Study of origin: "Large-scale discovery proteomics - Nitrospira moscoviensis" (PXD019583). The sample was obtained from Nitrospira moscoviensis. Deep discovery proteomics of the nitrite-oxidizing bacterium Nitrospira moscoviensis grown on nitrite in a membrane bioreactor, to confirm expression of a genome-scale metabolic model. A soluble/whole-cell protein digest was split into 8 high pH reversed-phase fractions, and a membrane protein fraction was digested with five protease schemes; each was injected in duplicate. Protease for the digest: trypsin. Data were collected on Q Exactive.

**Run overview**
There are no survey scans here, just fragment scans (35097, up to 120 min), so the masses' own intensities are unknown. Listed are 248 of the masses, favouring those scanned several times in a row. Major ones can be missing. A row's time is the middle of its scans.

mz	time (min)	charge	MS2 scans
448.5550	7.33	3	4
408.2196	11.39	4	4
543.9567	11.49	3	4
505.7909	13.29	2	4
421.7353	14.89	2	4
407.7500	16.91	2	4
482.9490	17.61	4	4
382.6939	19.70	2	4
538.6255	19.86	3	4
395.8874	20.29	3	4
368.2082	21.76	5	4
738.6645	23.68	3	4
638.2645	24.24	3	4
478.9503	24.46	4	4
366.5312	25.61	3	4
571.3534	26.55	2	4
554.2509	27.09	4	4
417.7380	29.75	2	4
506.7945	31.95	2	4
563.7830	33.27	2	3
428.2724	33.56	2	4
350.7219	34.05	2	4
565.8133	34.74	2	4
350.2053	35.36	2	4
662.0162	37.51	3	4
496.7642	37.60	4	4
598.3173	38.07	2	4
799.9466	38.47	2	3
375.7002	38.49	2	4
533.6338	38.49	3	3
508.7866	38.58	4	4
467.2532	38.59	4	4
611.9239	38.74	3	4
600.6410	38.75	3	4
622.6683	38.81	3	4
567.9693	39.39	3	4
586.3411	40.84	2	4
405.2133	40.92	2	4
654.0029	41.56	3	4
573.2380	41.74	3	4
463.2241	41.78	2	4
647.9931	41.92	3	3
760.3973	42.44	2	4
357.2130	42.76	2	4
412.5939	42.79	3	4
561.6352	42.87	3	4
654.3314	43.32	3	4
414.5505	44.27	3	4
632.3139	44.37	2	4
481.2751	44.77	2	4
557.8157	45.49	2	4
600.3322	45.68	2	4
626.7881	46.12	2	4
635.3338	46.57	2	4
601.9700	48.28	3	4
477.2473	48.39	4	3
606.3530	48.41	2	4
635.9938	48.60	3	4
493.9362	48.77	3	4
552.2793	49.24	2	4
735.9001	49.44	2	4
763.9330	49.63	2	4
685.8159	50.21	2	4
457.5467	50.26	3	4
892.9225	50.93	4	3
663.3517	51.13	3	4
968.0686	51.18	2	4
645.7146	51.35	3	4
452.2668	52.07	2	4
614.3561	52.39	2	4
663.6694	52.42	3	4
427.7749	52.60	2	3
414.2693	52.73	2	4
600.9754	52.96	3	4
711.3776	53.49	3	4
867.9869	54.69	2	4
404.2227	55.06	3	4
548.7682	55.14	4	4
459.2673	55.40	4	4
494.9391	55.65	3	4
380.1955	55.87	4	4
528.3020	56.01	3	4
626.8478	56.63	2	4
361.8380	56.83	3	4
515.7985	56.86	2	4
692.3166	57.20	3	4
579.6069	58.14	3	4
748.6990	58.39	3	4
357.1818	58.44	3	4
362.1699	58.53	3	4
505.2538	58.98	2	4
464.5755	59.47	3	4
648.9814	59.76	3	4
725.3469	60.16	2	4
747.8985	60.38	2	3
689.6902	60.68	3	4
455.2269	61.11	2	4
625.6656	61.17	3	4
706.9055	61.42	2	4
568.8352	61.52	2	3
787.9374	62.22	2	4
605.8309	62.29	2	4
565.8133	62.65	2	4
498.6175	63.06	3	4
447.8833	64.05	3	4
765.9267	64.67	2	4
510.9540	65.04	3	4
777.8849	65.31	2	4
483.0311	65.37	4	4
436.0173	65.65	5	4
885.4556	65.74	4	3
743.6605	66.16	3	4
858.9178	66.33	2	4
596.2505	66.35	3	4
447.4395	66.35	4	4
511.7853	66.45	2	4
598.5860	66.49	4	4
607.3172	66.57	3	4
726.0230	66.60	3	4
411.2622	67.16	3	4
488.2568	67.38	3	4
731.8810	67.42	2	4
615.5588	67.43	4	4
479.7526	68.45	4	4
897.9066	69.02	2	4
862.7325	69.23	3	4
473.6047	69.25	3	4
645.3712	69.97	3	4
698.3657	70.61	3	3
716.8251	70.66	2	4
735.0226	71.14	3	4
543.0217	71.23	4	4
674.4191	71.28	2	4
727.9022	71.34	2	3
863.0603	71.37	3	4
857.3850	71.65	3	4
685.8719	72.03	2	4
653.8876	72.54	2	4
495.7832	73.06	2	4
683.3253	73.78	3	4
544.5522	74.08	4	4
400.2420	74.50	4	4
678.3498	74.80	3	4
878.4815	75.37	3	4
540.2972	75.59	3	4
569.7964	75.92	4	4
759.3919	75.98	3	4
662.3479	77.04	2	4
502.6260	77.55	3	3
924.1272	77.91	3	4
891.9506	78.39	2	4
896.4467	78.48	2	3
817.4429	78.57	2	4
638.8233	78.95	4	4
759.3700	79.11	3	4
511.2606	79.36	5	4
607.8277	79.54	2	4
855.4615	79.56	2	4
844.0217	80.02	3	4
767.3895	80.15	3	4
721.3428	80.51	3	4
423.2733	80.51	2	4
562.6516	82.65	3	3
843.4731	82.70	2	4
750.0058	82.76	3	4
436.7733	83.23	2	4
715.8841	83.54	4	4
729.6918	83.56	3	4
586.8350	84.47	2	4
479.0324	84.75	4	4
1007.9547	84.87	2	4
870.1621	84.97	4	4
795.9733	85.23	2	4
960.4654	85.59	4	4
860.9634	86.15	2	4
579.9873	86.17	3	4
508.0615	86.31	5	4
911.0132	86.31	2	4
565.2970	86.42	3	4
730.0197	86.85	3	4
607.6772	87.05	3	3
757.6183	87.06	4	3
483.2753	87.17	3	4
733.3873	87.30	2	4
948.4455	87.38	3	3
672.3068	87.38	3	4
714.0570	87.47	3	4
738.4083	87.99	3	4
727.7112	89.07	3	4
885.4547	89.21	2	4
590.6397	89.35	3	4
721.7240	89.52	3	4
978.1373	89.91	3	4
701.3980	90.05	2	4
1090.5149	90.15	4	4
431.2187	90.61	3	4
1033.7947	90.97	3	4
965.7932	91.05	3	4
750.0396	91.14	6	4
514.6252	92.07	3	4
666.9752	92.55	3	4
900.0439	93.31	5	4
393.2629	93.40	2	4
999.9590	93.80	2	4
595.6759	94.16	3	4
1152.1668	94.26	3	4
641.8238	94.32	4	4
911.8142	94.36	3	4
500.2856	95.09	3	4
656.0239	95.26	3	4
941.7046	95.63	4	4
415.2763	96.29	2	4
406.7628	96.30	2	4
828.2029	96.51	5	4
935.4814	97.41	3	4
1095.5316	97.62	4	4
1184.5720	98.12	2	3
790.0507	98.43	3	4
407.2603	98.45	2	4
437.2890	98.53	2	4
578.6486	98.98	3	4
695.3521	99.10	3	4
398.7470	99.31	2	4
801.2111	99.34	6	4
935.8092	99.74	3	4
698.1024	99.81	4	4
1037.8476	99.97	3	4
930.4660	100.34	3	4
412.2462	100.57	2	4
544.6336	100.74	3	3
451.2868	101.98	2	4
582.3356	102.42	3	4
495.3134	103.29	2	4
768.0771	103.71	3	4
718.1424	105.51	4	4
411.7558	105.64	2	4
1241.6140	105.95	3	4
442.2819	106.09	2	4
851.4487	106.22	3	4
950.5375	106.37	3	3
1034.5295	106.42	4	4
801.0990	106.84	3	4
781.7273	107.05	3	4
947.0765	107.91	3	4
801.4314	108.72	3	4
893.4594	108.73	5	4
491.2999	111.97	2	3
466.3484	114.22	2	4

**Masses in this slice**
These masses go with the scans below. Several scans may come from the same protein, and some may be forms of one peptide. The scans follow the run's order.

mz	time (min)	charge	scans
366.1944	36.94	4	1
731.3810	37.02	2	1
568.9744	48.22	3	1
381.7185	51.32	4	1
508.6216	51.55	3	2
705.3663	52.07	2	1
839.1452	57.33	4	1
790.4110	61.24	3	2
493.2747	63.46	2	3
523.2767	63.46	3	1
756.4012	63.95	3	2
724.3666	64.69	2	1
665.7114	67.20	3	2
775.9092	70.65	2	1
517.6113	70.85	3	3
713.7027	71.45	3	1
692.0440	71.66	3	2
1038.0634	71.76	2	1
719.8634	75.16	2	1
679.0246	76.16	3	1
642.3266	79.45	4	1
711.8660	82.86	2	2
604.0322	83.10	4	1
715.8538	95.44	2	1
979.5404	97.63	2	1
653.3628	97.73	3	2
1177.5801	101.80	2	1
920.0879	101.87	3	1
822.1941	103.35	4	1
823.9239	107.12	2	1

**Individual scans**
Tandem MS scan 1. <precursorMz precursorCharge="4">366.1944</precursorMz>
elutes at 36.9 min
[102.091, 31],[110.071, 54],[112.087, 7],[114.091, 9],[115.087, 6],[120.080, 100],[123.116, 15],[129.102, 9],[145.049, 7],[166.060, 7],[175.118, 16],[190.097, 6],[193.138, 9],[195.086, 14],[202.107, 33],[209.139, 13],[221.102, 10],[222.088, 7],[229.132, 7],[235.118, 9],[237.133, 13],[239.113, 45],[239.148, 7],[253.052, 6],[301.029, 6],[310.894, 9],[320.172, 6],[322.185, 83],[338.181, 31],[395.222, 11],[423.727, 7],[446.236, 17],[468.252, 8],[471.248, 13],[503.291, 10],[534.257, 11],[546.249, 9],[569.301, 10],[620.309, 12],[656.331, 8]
Candidates: {"THVFSTVRPDFR": "99%"}
Peak assignments: 175.118 y1 | 322.185 y2 | 395.222 y6++ | 239.113 b2 | 338.181 b3 | 221.102 b2-H2O | 320.172 b3-H2O | 209.139 int(HV-CO) | 237.133 int(HV) | 468.252 int(VRPD) | 110.071 Imm-H | 112.087 Imm-R-NH3 | 120.080 Imm-F

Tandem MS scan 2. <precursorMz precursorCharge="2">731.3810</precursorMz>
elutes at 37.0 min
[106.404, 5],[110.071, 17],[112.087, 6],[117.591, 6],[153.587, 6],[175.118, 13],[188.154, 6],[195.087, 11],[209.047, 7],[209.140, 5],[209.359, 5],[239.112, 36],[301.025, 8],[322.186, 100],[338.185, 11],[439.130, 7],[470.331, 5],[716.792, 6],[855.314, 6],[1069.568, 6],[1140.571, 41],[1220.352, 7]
Same neutral mass as scan 1, in a different charge state and at about the same time. Shared peaks include that scan's b2, b3, y1 and y2.
Candidates: {"THVFSTVRPDFR": "90%"}
Peak assignments: 175.118 y1 | 322.186 y2 | 239.112 b2 | 338.185 b3 | 1140.571 b10 | 110.071 Imm-H | 112.087 Imm-R-NH3

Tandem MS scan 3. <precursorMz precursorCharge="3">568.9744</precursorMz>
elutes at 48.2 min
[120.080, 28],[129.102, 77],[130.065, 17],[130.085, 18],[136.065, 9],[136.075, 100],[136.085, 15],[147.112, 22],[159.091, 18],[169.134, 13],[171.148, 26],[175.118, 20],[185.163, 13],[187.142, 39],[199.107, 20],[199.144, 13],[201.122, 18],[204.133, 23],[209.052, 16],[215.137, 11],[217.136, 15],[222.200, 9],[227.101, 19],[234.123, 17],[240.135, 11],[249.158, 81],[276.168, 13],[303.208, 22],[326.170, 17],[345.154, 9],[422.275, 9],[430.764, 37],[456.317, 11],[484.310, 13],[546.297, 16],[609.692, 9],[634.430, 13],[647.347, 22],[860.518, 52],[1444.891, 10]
Candidates: {"VVEKETSATLTGWVGK": "90%"}
Peak assignments: 147.112 y1 | 204.133 y2 | 303.208 y3 | 546.297 y5 | 647.347 y6 | 199.144 b2 | 129.102 y1-H2O | 130.085 y1-NH3 | 171.148 a2 | 159.091 Imm-W

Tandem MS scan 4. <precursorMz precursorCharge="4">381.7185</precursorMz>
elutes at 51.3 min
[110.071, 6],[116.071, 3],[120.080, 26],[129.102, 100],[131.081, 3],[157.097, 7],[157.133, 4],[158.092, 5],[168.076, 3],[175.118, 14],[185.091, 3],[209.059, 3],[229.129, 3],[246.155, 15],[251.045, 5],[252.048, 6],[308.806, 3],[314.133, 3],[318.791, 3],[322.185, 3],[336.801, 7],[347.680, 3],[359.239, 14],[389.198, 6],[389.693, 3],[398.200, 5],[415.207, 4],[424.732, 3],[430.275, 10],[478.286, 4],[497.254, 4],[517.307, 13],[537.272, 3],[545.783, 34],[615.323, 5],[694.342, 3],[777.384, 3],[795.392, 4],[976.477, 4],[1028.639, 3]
Candidates: {"KAEHLDTVLSALAR": "99%"}
Peak assignments: 175.118 y1 | 246.155 y2 | 359.239 y3 | 430.275 y4 | 517.307 y5 | 347.680 b6++ | 795.392 b7 | 398.200 b7++ | 158.092 y1-NH3 | 229.129 y2-NH3 | 777.384 b7-H2O | 389.198 b7-H2O++ | 389.693 b7-NH3++ | 110.071 Imm-H

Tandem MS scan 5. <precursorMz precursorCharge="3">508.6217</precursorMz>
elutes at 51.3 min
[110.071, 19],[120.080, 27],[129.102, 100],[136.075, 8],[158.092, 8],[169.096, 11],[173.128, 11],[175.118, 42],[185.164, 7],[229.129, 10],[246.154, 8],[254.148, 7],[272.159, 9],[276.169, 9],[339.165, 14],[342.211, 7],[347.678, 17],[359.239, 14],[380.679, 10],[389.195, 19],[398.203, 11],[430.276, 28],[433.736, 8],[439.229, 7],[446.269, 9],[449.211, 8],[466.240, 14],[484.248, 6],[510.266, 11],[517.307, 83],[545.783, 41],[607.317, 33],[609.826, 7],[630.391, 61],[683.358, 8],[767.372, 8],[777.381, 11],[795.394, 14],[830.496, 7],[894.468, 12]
Same neutral mass as scan 4, in a different charge state and at about the same time. Recurring here: that scan's b6++, b7, b7++, y1, y2, y3, y4 and y5.
Candidates: {"KAEHLDTVLSALAR": "99%"}
Peak assignments: 175.118 y1 | 246.154 y2 | 359.239 y3 | 430.276 y4 | 517.307 y5 | 630.391 y6 | 466.240 b4 | 347.678 b6++ | 795.394 b7 | 398.203 b7++ | 894.468 b8 | 158.092 y1-NH3 | 229.129 y2-NH3 | 342.211 y3-NH3 | 449.211 b4-NH3 | 339.165 b6-NH3++ | 777.381 b7-H2O | 389.195 b7-H2O++ | 254.148 int(LSA-H2O) | 272.159 int(LSA) | 110.071 Imm-H

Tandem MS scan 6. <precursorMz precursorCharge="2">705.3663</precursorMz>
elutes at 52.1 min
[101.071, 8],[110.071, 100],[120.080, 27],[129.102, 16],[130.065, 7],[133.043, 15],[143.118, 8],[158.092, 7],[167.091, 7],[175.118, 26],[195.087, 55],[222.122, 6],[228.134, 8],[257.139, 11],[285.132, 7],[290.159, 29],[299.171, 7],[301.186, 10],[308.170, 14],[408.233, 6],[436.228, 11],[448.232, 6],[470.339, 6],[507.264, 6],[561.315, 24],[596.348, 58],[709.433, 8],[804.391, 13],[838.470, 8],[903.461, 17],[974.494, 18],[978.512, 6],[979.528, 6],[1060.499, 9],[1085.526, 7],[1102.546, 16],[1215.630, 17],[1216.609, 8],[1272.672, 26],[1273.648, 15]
Candidates: {"HGLQAVQDLAAMR": "99%"}
Peak assignments: 175.118 y1 | 448.232 y4 | 561.315 y5 | 804.391 y7 | 903.461 y8 | 974.494 y9 | 1102.546 y10 | 1215.630 y11 | 1272.672 y12 | 195.087 b2 | 308.170 b3 | 436.228 b4 | 507.264 b5 | 158.092 y1-NH3 | 1085.526 y10-NH3 | 290.159 b3-H2O | 167.091 a2 | 408.233 a4 | 228.134 int(VQ) | 299.171 int(GLQ) | 101.071 Imm-Q | 110.071 Imm-H

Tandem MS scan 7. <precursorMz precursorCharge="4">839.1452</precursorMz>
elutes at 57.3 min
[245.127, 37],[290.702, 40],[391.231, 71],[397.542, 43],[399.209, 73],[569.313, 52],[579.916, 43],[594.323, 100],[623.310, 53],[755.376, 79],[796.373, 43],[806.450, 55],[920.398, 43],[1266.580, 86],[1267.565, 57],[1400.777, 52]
Candidates: {"VVATHDASGALTEYVC(+57.02)HFKPGENN(+0.98)GEGISHR": "40%", "VVATHDASGALTEYVC(+57.02)HFKPGENNGEGISHR isolated at M+1": "20%", "another sequence or form": "40%"}
The 1 Da shift has two readings: isotope or deamidation.
Peak assignments (first sequence): 399.209 y3 | 569.313 y5 | 755.376 y7 | 1267.565 y12 | 920.398 y16++ | 623.310 b6

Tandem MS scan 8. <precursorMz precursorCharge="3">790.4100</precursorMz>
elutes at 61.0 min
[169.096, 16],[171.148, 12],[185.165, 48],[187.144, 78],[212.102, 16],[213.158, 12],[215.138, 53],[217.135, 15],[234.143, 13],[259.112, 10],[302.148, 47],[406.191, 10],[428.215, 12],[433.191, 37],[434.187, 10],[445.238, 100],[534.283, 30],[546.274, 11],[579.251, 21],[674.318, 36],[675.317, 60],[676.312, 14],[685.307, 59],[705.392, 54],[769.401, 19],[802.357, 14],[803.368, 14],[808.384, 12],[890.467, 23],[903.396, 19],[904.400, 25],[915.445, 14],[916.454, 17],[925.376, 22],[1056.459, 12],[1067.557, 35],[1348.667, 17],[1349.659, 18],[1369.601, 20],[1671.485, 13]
Candidates: {"TLIDPTQHDPALPAGHPFSNIK": "60%", "another sequence or form": "40%"}
Peak assignments: 705.392 y6 | 1067.557 y10 | 534.283 y10++ | 215.138 b2 | 769.401 b7 | 187.144 a2 | 579.251 int(PTQHD)

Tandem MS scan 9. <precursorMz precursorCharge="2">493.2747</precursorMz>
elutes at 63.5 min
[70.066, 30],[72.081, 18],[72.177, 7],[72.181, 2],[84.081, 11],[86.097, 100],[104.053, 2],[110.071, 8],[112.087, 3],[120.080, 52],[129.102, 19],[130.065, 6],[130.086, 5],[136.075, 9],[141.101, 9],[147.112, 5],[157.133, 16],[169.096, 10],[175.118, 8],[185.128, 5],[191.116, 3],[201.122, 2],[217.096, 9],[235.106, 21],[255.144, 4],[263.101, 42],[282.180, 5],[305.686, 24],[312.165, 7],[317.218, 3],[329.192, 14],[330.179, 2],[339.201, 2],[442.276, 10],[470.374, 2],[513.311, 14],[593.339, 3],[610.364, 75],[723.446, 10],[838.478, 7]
Candidates: {"FDLPAIGPR": "99%"}
Peak assignments: 175.118 y1 | 329.192 y3 | 442.276 y4 | 513.311 y5 | 610.364 y6 | 305.686 y6++ | 723.446 y7 | 838.478 y8 | 263.101 b2 | 255.144 y2-NH3 | 312.165 y3-NH3 | 593.339 y6-NH3 | 235.106 a2 | 141.101 int(PA-CO) | 157.133 int(AI-CO) | 169.096 int(PA) | 185.128 int(AI) | 282.180 int(LPA) | 339.201 int(PAIG) | 70.066 Imm-P | 86.097 Imm-L/I | 112.087 Imm-R-NH3 | 120.080 Imm-F

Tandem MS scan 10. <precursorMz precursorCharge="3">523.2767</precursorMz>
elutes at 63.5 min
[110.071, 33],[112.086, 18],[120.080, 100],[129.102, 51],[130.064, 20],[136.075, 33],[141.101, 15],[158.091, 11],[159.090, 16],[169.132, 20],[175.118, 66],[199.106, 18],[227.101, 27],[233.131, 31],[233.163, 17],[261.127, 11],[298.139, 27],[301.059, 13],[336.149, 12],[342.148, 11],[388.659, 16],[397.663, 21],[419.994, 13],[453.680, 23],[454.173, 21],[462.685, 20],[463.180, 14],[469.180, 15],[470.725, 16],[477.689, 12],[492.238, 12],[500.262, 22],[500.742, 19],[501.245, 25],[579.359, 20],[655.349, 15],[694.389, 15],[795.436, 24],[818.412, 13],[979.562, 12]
Candidates: {"M(+15.99)ITPEALTDYIRK isolated at M+1": "90%"}
Peak assignments: 579.359 y4 | 694.389 y5 | 795.436 y6 | 979.562 y8 | 261.127 b2 | 129.102 y1-H2O | 233.131 a2 | 112.086 Imm-R-NH3 | 136.075 Imm-Y

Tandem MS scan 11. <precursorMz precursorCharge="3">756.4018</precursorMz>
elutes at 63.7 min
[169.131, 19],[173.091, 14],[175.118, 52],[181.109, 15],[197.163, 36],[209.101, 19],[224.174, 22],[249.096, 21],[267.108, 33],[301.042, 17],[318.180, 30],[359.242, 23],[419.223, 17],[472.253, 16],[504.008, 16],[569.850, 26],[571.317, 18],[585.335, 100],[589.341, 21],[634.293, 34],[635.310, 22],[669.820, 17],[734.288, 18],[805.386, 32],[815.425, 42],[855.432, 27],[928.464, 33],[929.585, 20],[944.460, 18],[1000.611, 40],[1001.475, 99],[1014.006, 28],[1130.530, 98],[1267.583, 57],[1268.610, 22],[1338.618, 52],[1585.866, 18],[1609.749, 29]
Candidates: {"KLGLFVTAVAHEGETEPELAR": "99%"}
Peak assignments: 175.118 y1 | 359.242 y3 | 585.335 y5 | 815.425 y7 | 944.460 y8 | 1001.475 y9 | 1130.530 y10 | 1267.583 y11 | 634.293 y11++ | 1338.618 y12 | 669.820 y12++ | 1609.749 y15 | 805.386 y15++ | 928.464 y17++ | 929.585 b9 | 1000.611 b10 | 224.174 b2-H2O | 173.091 int(TA) | 181.109 int(AH-CO) | 209.101 int(AH) | 249.096 int(HE-H2O) | 267.108 int(HE) | 318.180 int(GLF) | 419.223 int(FVTA)

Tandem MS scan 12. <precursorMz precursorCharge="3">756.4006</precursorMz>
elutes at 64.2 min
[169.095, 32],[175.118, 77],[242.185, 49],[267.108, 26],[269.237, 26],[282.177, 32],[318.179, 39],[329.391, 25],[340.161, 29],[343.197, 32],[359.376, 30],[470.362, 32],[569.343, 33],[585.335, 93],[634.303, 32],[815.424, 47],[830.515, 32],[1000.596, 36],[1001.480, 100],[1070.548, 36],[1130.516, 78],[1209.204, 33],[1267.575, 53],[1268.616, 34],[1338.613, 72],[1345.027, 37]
The same precursor as scan 11 and at about the same time. Recurring here: scan 11's y1, y5, y7, y9, y10, y11, y11++ and y12.
Candidates: {"KLGLFVTAVAHEGETEPELAR": "90%"}
Peak assignments: 175.118 y1 | 585.335 y5 | 815.424 y7 | 1001.480 y9 | 1130.516 y10 | 1267.575 y11 | 634.303 y11++ | 1338.613 y12 | 242.185 b2 | 830.515 b8 | 1000.596 b10 | 569.343 b11++ | 282.177 b3-NH3 | 267.108 int(HE) | 318.179 int(GLF) | 343.197 int(TAVA)

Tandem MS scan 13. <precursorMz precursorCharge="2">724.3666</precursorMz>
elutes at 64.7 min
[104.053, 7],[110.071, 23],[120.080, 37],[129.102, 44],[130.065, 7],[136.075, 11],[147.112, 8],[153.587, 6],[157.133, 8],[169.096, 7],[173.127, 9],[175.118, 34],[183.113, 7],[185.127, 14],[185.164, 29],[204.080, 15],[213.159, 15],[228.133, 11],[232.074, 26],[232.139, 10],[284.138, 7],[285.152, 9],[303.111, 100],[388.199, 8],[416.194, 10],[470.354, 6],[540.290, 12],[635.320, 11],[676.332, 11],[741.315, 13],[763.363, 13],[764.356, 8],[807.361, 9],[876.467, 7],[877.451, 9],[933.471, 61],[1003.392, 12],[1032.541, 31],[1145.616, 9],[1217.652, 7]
Candidates: {"C(+57.02)AALVGLSPEQFR": "99%"}
Peak assignments: 175.118 y1 | 676.332 y5 | 763.363 y6 | 933.471 y8 | 1032.541 y9 | 1145.616 y10 | 232.074 b2 | 303.111 b3 | 416.194 b4 | 204.080 a2 | 388.199 a4 | 157.133 int(AL-CO) | 185.127 int(AL) | 185.164 int(LV-CO) | 213.159 int(LV) | 120.080 Imm-F

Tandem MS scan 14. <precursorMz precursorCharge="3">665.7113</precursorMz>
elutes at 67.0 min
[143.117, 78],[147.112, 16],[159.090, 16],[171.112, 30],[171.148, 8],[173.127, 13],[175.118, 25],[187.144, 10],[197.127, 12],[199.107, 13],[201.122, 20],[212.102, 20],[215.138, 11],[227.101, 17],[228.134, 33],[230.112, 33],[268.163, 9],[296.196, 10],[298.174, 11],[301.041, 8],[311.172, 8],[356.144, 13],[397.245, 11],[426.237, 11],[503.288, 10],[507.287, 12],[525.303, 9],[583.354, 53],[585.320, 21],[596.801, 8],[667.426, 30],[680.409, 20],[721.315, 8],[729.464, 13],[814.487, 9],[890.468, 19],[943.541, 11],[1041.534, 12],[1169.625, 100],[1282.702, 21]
Candidates: {"AVGATLTVIPEEFPARPVK": "90%"}
Peak assignments: 147.112 y1 | 667.426 y6 | 814.487 y7 | 943.541 y8 | 1169.625 y10 | 585.320 y10++ | 1282.702 y11 | 171.112 b2 | 228.134 b3 | 143.117 a2 | 173.127 int(TV-CO) | 187.144 int(TL-CO) | 197.127 int(PV) | 199.107 int(PE-CO) | 201.122 int(TV) | 212.102 int(GAT-H2O) | 215.138 int(TL) | 227.101 int(PE) | 230.112 int(GAT) | 356.144 int(PEE)

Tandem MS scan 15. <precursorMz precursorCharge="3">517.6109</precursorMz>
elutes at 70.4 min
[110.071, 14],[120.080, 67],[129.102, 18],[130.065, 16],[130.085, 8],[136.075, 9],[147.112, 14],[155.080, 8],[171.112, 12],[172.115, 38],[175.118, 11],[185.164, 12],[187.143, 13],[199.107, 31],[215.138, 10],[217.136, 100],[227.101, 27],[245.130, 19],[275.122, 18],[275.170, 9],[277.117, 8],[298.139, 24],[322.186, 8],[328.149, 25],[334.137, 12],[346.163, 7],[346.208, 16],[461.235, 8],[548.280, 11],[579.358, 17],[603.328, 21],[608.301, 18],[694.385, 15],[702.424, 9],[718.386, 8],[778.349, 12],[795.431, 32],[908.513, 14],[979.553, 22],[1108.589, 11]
Candidates: {"MITPEALTDYIRK": "99%"}
Peak assignments: 147.112 y1 | 579.358 y4 | 694.385 y5 | 795.431 y6 | 908.513 y7 | 979.553 y8 | 1108.589 y9 | 603.328 y10++ | 245.130 b2 | 129.102 y1-H2O | 130.085 y1-NH3 | 217.136 a2 | 298.139 int(PEA) | 328.149 int(TPE) | 548.280 int(DYIR) | 136.075 Imm-Y
Likely co-fragmented peptide: HHAPYGVFEGM(+15.99)TIFDAGAK (4+, m/z 516.75): 275.122 b2 | 275.170 y3 | 346.163 b3 | 346.208 y4 | 461.235 y5 | 608.301 y6

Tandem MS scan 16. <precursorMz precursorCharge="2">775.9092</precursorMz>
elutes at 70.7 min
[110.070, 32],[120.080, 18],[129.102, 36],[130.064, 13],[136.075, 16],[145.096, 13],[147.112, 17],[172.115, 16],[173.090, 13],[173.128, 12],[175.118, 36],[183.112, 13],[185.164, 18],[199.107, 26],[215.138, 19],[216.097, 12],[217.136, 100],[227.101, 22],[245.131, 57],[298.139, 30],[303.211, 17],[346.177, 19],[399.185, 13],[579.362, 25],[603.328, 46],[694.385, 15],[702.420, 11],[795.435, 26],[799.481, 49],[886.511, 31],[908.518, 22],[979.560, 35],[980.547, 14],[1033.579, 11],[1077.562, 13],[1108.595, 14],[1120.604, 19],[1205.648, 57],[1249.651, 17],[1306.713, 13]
The same neutral mass as scan 15, at another charge and at about the same time. The peaks in common include scan 15's y1, y4, y5, y6, y7, y8, y9 and y10++.
Candidates: {"MITPEALTDYIRK": "99%"}
Peak assignments: 147.112 y1 | 303.211 y2 | 579.362 y4 | 694.385 y5 | 795.435 y6 | 908.518 y7 | 979.560 y8 | 1108.595 y9 | 1205.648 y10 | 603.328 y10++ | 245.131 b2 | 346.177 b3 | 129.102 y1-H2O | 217.136 a2 | 199.107 int(TP) | 215.138 int(IT) | 227.101 int(PE) | 298.139 int(PEA) | 399.185 int(TPEA) | 136.075 Imm-Y
Likely co-fragmented peptide: TAQESFSPPAFIVR (2+, m/z 775.40): 173.090 b2 | 175.118 y1 | 799.481 y7 | 886.511 y8 | 1033.579 y9 | 1120.604 y10 | 1249.651 y11

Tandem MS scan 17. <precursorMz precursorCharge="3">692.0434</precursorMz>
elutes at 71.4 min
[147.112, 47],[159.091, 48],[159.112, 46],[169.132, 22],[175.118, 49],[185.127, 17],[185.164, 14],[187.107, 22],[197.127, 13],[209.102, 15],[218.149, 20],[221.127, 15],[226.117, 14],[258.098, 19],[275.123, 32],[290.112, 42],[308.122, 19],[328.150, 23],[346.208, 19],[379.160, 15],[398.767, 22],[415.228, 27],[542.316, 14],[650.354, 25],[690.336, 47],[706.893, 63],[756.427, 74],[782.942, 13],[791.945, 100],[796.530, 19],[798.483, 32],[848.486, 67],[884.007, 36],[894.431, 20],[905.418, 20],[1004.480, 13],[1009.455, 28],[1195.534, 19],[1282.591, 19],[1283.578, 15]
Candidates: {"GSYALAVISEREPGTLIAAR": "90%"}
Peak assignments: 175.118 y1 | 798.483 y8 | 542.316 y10++ | 650.354 y12++ | 706.893 y13++ | 756.427 y14++ | 791.945 y15++ | 848.486 y16++ | 884.007 y17++ | 308.122 b3 | 379.160 b4 | 782.942 y15-H2O++ | 290.112 b3-H2O | 185.127 int(AL)

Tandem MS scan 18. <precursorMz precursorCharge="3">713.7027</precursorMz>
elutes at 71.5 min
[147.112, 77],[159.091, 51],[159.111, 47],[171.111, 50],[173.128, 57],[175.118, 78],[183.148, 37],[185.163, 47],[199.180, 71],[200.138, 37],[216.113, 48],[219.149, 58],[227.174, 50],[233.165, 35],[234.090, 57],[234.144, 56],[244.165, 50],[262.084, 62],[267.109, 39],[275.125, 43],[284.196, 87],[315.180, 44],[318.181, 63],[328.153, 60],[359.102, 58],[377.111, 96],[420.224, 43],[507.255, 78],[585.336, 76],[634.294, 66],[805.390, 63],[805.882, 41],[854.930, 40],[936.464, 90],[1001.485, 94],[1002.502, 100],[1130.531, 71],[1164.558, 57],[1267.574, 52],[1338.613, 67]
Compared with scan 12, the neutral mass is about 128.09 Da lighter. Recurring here: scan 12's y1, y5, y9, y10, y11, y11++ and y12.
Candidates: {"LGLFVTAVAHEGETEPELAR": "99%"}
Peak assignments: 175.118 y1 | 585.336 y5 | 1001.485 y9 | 1130.531 y10 | 1267.574 y11 | 634.294 y11++ | 1338.613 y12 | 805.390 y15++ | 854.930 y16++ | 171.111 b2 | 284.196 b3 | 318.181 int(GLF)
Likely co-fragmented peptide: C(+57.02)TDLGC(+57.02)LVSWSK (2+, m/z 713.33): 147.112 y1 | 234.144 y2 | 262.084 b2 | 377.111 b3 | 420.224 y3 | 507.255 y4 | 1164.558 y10

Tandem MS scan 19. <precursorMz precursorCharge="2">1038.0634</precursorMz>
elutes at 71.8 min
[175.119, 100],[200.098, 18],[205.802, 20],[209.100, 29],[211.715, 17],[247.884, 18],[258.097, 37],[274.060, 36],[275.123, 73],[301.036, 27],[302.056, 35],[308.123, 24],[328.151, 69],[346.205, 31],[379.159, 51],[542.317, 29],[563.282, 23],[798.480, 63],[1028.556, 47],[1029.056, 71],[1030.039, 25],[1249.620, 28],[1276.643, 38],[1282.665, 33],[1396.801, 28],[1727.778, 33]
Candidates: {"GSYALAVISEREPGTLIAAR isolated at M+1": "90%"}
Peak assignments: 175.119 y1 | 798.480 y8 | 542.317 y10++ | 308.123 b3 | 379.159 b4 | 563.282 b6 | 1276.643 b12 | 1282.665 y12-NH3 | 1028.556 parent-H2O++ | 1029.056 parent-NH3++

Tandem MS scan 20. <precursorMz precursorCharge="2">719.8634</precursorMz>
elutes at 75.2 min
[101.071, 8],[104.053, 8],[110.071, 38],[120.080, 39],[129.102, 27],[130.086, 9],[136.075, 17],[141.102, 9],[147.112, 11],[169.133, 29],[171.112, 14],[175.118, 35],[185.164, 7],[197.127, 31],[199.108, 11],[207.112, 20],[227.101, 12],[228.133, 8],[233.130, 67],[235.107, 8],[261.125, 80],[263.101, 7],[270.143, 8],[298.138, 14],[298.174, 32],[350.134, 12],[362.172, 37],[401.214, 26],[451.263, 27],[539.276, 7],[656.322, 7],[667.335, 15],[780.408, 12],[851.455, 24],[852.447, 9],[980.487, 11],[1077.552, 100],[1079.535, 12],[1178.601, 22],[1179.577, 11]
Candidates: {"M(+15.99)ITPEALTDYIR": "99%"}
Peak assignments: 175.118 y1 | 451.263 y3 | 667.335 y5 | 851.455 y7 | 980.487 y8 | 1077.552 y9 | 539.276 y9++ | 1178.601 y10 | 261.125 b2 | 362.172 b3 | 197.127 b2-CH4SO | 298.174 b3-CH4SO | 233.130 a2 | 171.112 int(TP-CO) | 199.108 int(TP) | 227.101 int(PE) | 298.138 int(PEA) | 104.053 Imm-M | 136.075 Imm-Y

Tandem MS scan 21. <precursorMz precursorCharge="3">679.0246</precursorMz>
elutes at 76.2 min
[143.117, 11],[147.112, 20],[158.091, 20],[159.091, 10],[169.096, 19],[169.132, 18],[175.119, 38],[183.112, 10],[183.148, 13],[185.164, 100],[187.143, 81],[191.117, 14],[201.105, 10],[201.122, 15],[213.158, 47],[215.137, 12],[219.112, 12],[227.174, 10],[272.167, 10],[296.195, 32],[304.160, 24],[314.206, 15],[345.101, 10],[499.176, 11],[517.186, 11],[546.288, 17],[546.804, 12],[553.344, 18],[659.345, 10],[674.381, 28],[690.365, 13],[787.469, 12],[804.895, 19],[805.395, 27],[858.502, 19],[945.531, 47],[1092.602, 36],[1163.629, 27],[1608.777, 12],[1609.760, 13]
Candidates: {"LVTIGGDDTAFSALKLEER": "99%"}
Peak assignments: 175.119 y1 | 304.160 y2 | 546.288 y4 | 674.381 y5 | 787.469 y6 | 858.502 y7 | 945.531 y8 | 1092.602 y9 | 546.804 y9++ | 1163.629 y10 | 690.365 y12++ | 1608.777 y15 | 804.895 y15++ | 213.158 b2 | 314.206 b3 | 158.091 y1-NH3 | 296.195 b3-H2O | 185.164 a2 | 183.112 int(VT-H2O) | 187.143 int(TI-CO) | 191.117 int(AF-CO) | 201.122 int(VT) | 215.137 int(TI) | 219.112 int(AF) | 345.101 int(GGDD) | 805.395 y15++ 13C

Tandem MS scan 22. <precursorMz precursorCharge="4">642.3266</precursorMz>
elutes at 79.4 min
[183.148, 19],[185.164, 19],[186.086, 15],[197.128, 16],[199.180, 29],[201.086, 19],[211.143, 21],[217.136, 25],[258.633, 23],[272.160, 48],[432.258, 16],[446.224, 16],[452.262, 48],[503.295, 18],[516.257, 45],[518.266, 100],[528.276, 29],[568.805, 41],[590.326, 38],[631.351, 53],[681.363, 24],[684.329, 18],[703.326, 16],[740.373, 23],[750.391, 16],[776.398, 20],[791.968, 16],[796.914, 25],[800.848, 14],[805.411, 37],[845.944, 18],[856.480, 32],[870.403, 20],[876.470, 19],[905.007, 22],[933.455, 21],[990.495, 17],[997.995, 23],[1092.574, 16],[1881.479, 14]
Candidates: {"TGLIWEQEPDRIHDVWSASVAR isolated at M+1": "90%"}
Peak assignments: 432.258 y4 | 503.295 y5 | 590.326 y6 | 776.398 y7 | 990.495 y9 | 933.455 y16++ | 997.995 y17++ | 272.160 b3

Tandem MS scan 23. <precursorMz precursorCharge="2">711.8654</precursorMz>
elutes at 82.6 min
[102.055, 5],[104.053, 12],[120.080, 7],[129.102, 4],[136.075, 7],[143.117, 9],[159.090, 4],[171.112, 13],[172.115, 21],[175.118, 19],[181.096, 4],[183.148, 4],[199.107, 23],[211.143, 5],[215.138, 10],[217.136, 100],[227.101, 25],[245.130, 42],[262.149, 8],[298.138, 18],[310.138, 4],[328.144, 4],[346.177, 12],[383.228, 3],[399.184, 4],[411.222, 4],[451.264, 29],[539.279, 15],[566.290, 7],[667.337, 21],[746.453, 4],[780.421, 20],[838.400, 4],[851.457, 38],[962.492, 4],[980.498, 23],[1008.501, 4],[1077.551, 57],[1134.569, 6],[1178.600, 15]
Compared with scan 20, the neutral mass is about 16.00 Da lighter. The peaks in common include scan 20's y1, y3, y5, y7, y8, y9, y9++ and y10. Moved by the same mass: scan 20's b2 to 245.130, b3 to 346.177.
Candidates: {"MITPEALTDYIR": "99%"}
Peak assignments: 175.118 y1 | 451.264 y3 | 566.290 y4 | 667.337 y5 | 780.421 y6 | 851.457 y7 | 980.498 y8 | 1077.551 y9 | 539.279 y9++ | 1178.600 y10 | 245.130 b2 | 346.177 b3 | 962.492 y8-H2O | 217.136 a2 | 171.112 int(TP-CO) | 181.096 int(TP-H2O) | 199.107 int(TP) | 215.138 int(IT) | 227.101 int(PE) | 298.138 int(PEA) | 399.184 int(TPEA) | 411.222 int(PEAL) | 102.055 Imm-E | 104.053 Imm-M | 136.075 Imm-Y

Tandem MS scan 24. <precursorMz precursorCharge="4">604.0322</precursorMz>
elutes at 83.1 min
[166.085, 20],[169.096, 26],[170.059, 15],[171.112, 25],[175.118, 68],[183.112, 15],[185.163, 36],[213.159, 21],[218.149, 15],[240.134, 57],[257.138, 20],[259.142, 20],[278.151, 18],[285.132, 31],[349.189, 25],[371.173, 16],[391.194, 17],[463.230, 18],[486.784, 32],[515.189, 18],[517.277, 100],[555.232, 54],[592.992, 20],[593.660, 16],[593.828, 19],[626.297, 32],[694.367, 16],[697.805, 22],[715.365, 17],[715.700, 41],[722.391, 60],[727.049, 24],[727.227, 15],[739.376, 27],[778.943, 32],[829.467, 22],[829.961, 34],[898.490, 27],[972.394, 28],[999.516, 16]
Candidates: unknown

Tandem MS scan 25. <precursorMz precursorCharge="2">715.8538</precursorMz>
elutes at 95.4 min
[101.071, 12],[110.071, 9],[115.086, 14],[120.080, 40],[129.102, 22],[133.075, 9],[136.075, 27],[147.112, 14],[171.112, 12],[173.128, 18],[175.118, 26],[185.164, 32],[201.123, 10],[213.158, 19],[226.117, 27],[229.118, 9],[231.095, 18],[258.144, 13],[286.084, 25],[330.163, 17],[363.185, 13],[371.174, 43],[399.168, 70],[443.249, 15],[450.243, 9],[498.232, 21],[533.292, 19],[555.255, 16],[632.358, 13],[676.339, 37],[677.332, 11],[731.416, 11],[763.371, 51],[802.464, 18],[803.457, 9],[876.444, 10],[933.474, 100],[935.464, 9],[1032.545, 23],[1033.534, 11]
Relative to scan 13, the neutral mass is about 17.03 Da lighter. The peaks in common include scan 13's y1, y5, y6, y8 and y9. Shifted by that mass: scan 13's b3 to 286.084, b4 to 399.168.
Candidates: {"C(+39.99)AALVGLSPEQFR": "70%", "another sequence or form": "30%"}
Peak assignments: 175.118 y1 | 450.243 y3 | 676.339 y5 | 763.371 y6 | 933.474 y8 | 1032.545 y9 | 286.084 b3 | 399.168 b4 | 498.232 b5 | 555.255 b6 | 371.174 a4 | 171.112 int(GL) | 173.128 int(LS-CO) | 185.164 int(LV-CO) | 201.123 int(LS) | 213.158 int(LV) | 258.144 int(GLS) | 101.071 Imm-Q | 120.080 Imm-F

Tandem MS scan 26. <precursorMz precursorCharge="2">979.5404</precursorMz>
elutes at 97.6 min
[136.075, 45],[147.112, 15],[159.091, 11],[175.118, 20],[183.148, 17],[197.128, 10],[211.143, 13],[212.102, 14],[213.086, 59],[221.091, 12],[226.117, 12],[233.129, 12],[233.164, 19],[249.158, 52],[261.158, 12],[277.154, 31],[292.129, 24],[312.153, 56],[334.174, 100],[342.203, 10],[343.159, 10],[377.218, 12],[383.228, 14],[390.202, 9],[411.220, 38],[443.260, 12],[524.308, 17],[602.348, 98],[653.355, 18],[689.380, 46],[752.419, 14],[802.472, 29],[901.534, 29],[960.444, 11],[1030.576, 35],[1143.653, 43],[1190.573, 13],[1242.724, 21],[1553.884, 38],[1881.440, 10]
Candidates: {"IYGAPDVVIEVLSPSTGLK": "99%"}
Peak assignments: 147.112 y1 | 602.348 y6 | 689.380 y7 | 802.472 y8 | 901.534 y9 | 1030.576 y10 | 1143.653 y11 | 1242.724 y12 | 1553.884 y15 | 277.154 b2 | 334.174 b3 | 249.158 a2 | 213.086 int(PD) | 221.091 int(YG) | 226.117 int(GAP) | 292.129 int(YGA) | 312.153 int(PDV) | 342.203 int(VIE) | 343.159 int(PSTG) | 411.220 int(PDVV) | 524.308 int(PDVVI) | 136.075 Imm-Y

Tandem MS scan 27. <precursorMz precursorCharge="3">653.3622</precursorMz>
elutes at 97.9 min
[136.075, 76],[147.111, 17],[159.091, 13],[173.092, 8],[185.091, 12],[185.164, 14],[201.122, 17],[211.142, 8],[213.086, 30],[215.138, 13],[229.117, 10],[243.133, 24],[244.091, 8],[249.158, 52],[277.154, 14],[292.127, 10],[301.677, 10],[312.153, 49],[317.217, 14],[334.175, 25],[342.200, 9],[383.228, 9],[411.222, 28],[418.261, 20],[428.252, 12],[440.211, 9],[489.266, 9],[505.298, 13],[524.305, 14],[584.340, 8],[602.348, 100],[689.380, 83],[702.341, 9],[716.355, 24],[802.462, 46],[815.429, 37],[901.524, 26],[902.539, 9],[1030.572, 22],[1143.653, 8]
The same neutral mass as scan 26, in a different charge state and at about the same time. Shared peaks include that scan's b3, y1, y6, y7, y8, y9, y10 and y11.
Candidates: {"IYGAPDVVIEVLSPSTGLK": "99%"}
Peak assignments: 147.111 y1 | 317.217 y3 | 418.261 y4 | 505.298 y5 | 602.348 y6 | 301.677 y6++ | 689.380 y7 | 802.462 y8 | 901.524 y9 | 1030.572 y10 | 1143.653 y11 | 277.154 b2 | 334.175 b3 | 716.355 b7 | 815.429 b8 | 201.122 y4-NH3++ | 584.340 y6-H2O | 249.158 a2 | 185.091 int(SP) | 213.086 int(PD) | 215.138 int(IE-CO) | 229.117 int(EV) | 243.133 int(IE) | 292.127 int(YGA) | 312.153 int(PDV) | 342.200 int(VIE) | 411.222 int(PDVV) | 524.305 int(PDVVI) | 136.075 Imm-Y

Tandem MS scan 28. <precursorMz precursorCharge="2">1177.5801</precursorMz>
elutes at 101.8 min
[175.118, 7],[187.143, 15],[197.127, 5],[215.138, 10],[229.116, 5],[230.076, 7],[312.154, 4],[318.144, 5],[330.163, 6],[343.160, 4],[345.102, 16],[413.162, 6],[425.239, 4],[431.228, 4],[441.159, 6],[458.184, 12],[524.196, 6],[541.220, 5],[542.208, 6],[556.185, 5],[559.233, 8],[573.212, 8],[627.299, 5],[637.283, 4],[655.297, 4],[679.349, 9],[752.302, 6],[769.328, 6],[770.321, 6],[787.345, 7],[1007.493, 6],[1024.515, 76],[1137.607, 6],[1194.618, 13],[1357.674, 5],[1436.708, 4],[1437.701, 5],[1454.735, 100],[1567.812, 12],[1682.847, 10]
Candidates: {"TIDNDLDLPYGIPTFGFQTAR": "99%"}
Peak assignments: 175.118 y1 | 679.349 y6 | 1024.515 y9 | 1137.607 y10 | 1194.618 y11 | 1357.674 y12 | 1454.735 y13 | 1567.812 y14 | 1682.847 y15 | 215.138 b2 | 330.163 b3 | 559.233 b5 | 787.345 b7 | 1007.493 y9-NH3 | 1437.701 y13-NH3 | 197.127 b2-H2O | 312.154 b3-H2O | 541.220 b5-H2O | 542.208 b5-NH3 | 655.297 b6-NH3 | 769.328 b7-H2O | 770.321 b7-NH3 | 187.143 a2 | 229.116 int(ID) | 230.076 int(DN) | 318.144 int(PYG) | 343.160 int(IDN) | 345.102 int(DND) | 431.228 int(LPYG) | 458.184 int(IDND)

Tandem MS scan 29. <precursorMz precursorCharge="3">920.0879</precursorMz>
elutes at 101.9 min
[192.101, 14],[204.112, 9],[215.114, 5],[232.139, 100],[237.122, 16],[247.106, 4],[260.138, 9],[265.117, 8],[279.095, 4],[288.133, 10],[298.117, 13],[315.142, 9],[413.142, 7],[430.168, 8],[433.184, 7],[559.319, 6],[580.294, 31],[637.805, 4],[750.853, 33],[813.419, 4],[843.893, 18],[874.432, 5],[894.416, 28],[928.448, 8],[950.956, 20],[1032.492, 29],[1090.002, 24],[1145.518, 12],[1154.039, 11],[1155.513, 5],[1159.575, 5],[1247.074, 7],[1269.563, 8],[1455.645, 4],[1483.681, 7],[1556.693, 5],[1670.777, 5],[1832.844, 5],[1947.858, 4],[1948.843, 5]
Candidates: {"YTWQDYLTWPEDERWEVIDGR isolated at M+1": "99%"}
Peak assignments: 232.139 y2 | 559.319 y5 | 874.432 y7 | 1159.575 y9 | 580.294 y9++ | 637.805 y10++ | 750.853 y12++ | 843.893 y13++ | 894.416 y14++ | 950.956 y15++ | 1032.492 y16++ | 1090.002 y17++ | 1154.039 y18++ | 1247.074 y19++ | 265.117 b2 | 215.114 y2-NH3 | 1483.681 y12-NH3 | 1145.518 y18-NH3++ | 247.106 b2-H2O | 433.184 b3-H2O | 237.122 a2 | 260.138 int(TW-CO) | 279.095 int(DY) | 288.133 int(TW) | 315.142 int(WQ) | 430.168 int(WQD)

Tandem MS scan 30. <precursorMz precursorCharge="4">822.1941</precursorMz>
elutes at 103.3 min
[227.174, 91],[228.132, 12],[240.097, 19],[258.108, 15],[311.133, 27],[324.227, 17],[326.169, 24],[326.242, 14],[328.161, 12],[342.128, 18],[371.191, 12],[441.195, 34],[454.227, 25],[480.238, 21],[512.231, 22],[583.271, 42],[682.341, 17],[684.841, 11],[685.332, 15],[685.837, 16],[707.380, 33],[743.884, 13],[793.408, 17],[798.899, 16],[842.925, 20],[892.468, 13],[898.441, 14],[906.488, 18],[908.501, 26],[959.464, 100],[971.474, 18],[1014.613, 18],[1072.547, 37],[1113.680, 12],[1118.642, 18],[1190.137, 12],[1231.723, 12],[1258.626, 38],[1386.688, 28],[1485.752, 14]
Candidates: {"LIVPDLQEPILIEQAQVQWIHDQTFGVR": "90%"}
Peak assignments: 707.380 y6 | 959.464 y8 | 480.238 y8++ | 1072.547 y9 | 1258.626 y10 | 1386.688 y11 | 1485.752 y12 | 842.925 y14++ | 971.474 y16++ | 227.174 b2 | 326.242 b3 | 908.501 b8 | 1118.642 b10 | 1231.723 b11 | 684.841 y11-H2O++ | 685.332 y11-NH3++ | 798.899 y13-NH3++ | 898.441 y15-NH3++ | 228.132 int(QV) | 240.097 int(QE-H2O) | 258.108 int(QE) | 324.227 int(PIL) | 326.169 int(PDL) | 328.161 int(QAQ) | 371.191 int(LQE) | 454.227 int(PDLQ) | 583.271 int(PDLQE) | 685.837 y11-NH3++ 13C

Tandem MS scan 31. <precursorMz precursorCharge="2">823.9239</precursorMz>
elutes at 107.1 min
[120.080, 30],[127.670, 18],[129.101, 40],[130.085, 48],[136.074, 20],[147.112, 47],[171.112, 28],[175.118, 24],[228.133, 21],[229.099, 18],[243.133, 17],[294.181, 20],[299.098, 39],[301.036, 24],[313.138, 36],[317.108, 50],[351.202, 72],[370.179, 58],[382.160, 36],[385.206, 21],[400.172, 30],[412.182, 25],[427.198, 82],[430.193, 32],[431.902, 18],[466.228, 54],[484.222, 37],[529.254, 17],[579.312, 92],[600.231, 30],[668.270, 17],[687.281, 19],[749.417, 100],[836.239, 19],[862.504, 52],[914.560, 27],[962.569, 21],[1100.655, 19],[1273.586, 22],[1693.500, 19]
Candidates: {"C(+39.99)ILGGSDVLGIIDGFK": "70%", "another sequence or form": "30%"}
Peak assignments: 147.112 y1 | 294.181 y2 | 351.202 y3 | 466.228 y4 | 579.312 y5 | 749.417 y7 | 862.504 y8 | 370.179 b3 | 427.198 b4 | 484.222 b5 | 129.101 y1-H2O | 130.085 y1-NH3 | 668.270 b7-H2O | 229.099 a2 | 171.112 int(LG) | 228.133 int(LGG) | 317.108 int(GGSD) | 385.206 int(DVLG) | 120.080 Imm-F

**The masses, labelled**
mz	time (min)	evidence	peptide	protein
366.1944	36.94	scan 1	THVFSTVRPDFR	UDP-2,3-diacylglucosamine pyrophosphatase (A0A0K2GH48)
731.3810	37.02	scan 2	THVFSTVRPDFR	UDP-2,3-diacylglucosamine pyrophosphatase (A0A0K2GH48)
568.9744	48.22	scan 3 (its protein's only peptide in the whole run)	VVEKETSATLTGWVGK	HEAT repeat domain-containing protein (A0A0K2G6S4) (rests on one peptide)
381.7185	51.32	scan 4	KAEHLDTVLSALAR	pfp
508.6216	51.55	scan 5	KAEHLDTVLSALAR	pfp
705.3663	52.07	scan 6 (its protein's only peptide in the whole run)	HGLQAVQDLAAMR	Stress-induced protein (A0A0K2GD28) (rests on one peptide)
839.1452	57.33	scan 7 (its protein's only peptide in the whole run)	VVATHDASGALTEYVC(+57.02)HFKPGENN(+0.98)GEGISHR (only a guess)	Coenzyme Q-binding protein COQ10 START domain-containing protein (A0A0K2GHU2), if the peptide is right (rests on one peptide)
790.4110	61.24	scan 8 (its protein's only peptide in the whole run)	TLIDPTQHDPALPAGHPFSNIK (uncertain)	Lcl C-terminal domain-containing protein (A0A0K2GJE1), if the peptide is right (rests on one peptide)
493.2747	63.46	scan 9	FDLPAIGPR	UDP-2,3-diacylglucosamine pyrophosphatase (A0A0K2GH48)
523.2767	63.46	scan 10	M(+15.99)ITPEALTDYIRK isolated at M+1	BolA-like protein (A0A0K2GHR8)
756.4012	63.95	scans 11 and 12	KLGLFVTAVAHEGETEPELAR	UDP-2,3-diacylglucosamine pyrophosphatase (A0A0K2GH48)
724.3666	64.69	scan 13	C(+57.02)AALVGLSPEQFR	pfp
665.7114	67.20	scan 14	AVGATLTVIPEEFPARPVK	pfp
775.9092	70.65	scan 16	MITPEALTDYIRK	BolA-like protein (A0A0K2GHR8)
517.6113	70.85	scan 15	MITPEALTDYIRK	BolA-like protein (A0A0K2GHR8)
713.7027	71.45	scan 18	LGLFVTAVAHEGETEPELAR	UDP-2,3-diacylglucosamine pyrophosphatase (A0A0K2GH48)
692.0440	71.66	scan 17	GSYALAVISEREPGTLIAAR	glmS
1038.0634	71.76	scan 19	GSYALAVISEREPGTLIAAR isolated at M+1	glmS
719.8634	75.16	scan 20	M(+15.99)ITPEALTDYIR	BolA-like protein (A0A0K2GHR8)
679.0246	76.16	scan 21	LVTIGGDDTAFSALKLEER	pfp
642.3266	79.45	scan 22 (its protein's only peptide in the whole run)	TGLIWEQEPDRIHDVWSASVAR isolated at M+1	Lcl C-terminal domain-containing protein (A0A0K2GJE1) (rests on one peptide)
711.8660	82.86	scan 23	MITPEALTDYIR	BolA-like protein (A0A0K2GHR8)
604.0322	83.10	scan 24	not assigned	-
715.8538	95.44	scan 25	C(+39.99)AALVGLSPEQFR (uncertain)	pfp, if the peptide is right
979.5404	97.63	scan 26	IYGAPDVVIEVLSPSTGLK	Putative restriction endonuclease domain-containing protein (A0A0K2GG39)
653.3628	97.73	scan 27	IYGAPDVVIEVLSPSTGLK	Putative restriction endonuclease domain-containing protein (A0A0K2GG39)
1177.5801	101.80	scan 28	TIDNDLDLPYGIPTFGFQTAR	pfp
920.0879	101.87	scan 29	YTWQDYLTWPEDERWEVIDGR isolated at M+1	Putative restriction endonuclease domain-containing protein (A0A0K2GG39)
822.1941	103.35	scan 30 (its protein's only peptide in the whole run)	LIVPDLQEPILIEQAQVQWIHDQTFGVR	PilZ domain-containing protein (A0A0K2GCM3) (rests on one peptide)
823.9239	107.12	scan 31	C(+39.99)ILGGSDVLGIIDGFK (uncertain)	pfp, if the peptide is right

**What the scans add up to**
- Scans 1, 2, 9, 11, 12 and 18: 4 peptides of UDP-2,3-diacylglucosamine pyrophosphatase (NITMOv2_3535, A0A0K2GH48). These scans cover residues 30-50, 87-98 and 223-231 of its 280 residues.
- Scans 4, 5, 13, 14, 21 and 28: 5 peptides of Pyrophosphate--fructose 6-phosphate 1-phosphotransferase (pfp, A0A0K2GGX4). These scans cover residues 85-98, 104-122, 135-155, 195-213 and 396-408 of its 416 residues. Scans 25 and 31 may belong here too.
- Scans 10, 15, 16, 20 and 23: 2 peptides of BolA-like protein (NITMOv2_4089, A0A0K2GHR8). These scans cover residues 1-13 of its 79 residues.
- Scans 26, 27 and 29: 2 peptides of Putative restriction endonuclease domain-containing protein (NITMOv2_3523, A0A0K2GG39). These scans cover residues 13-33 and 99-117 of its 197 residues.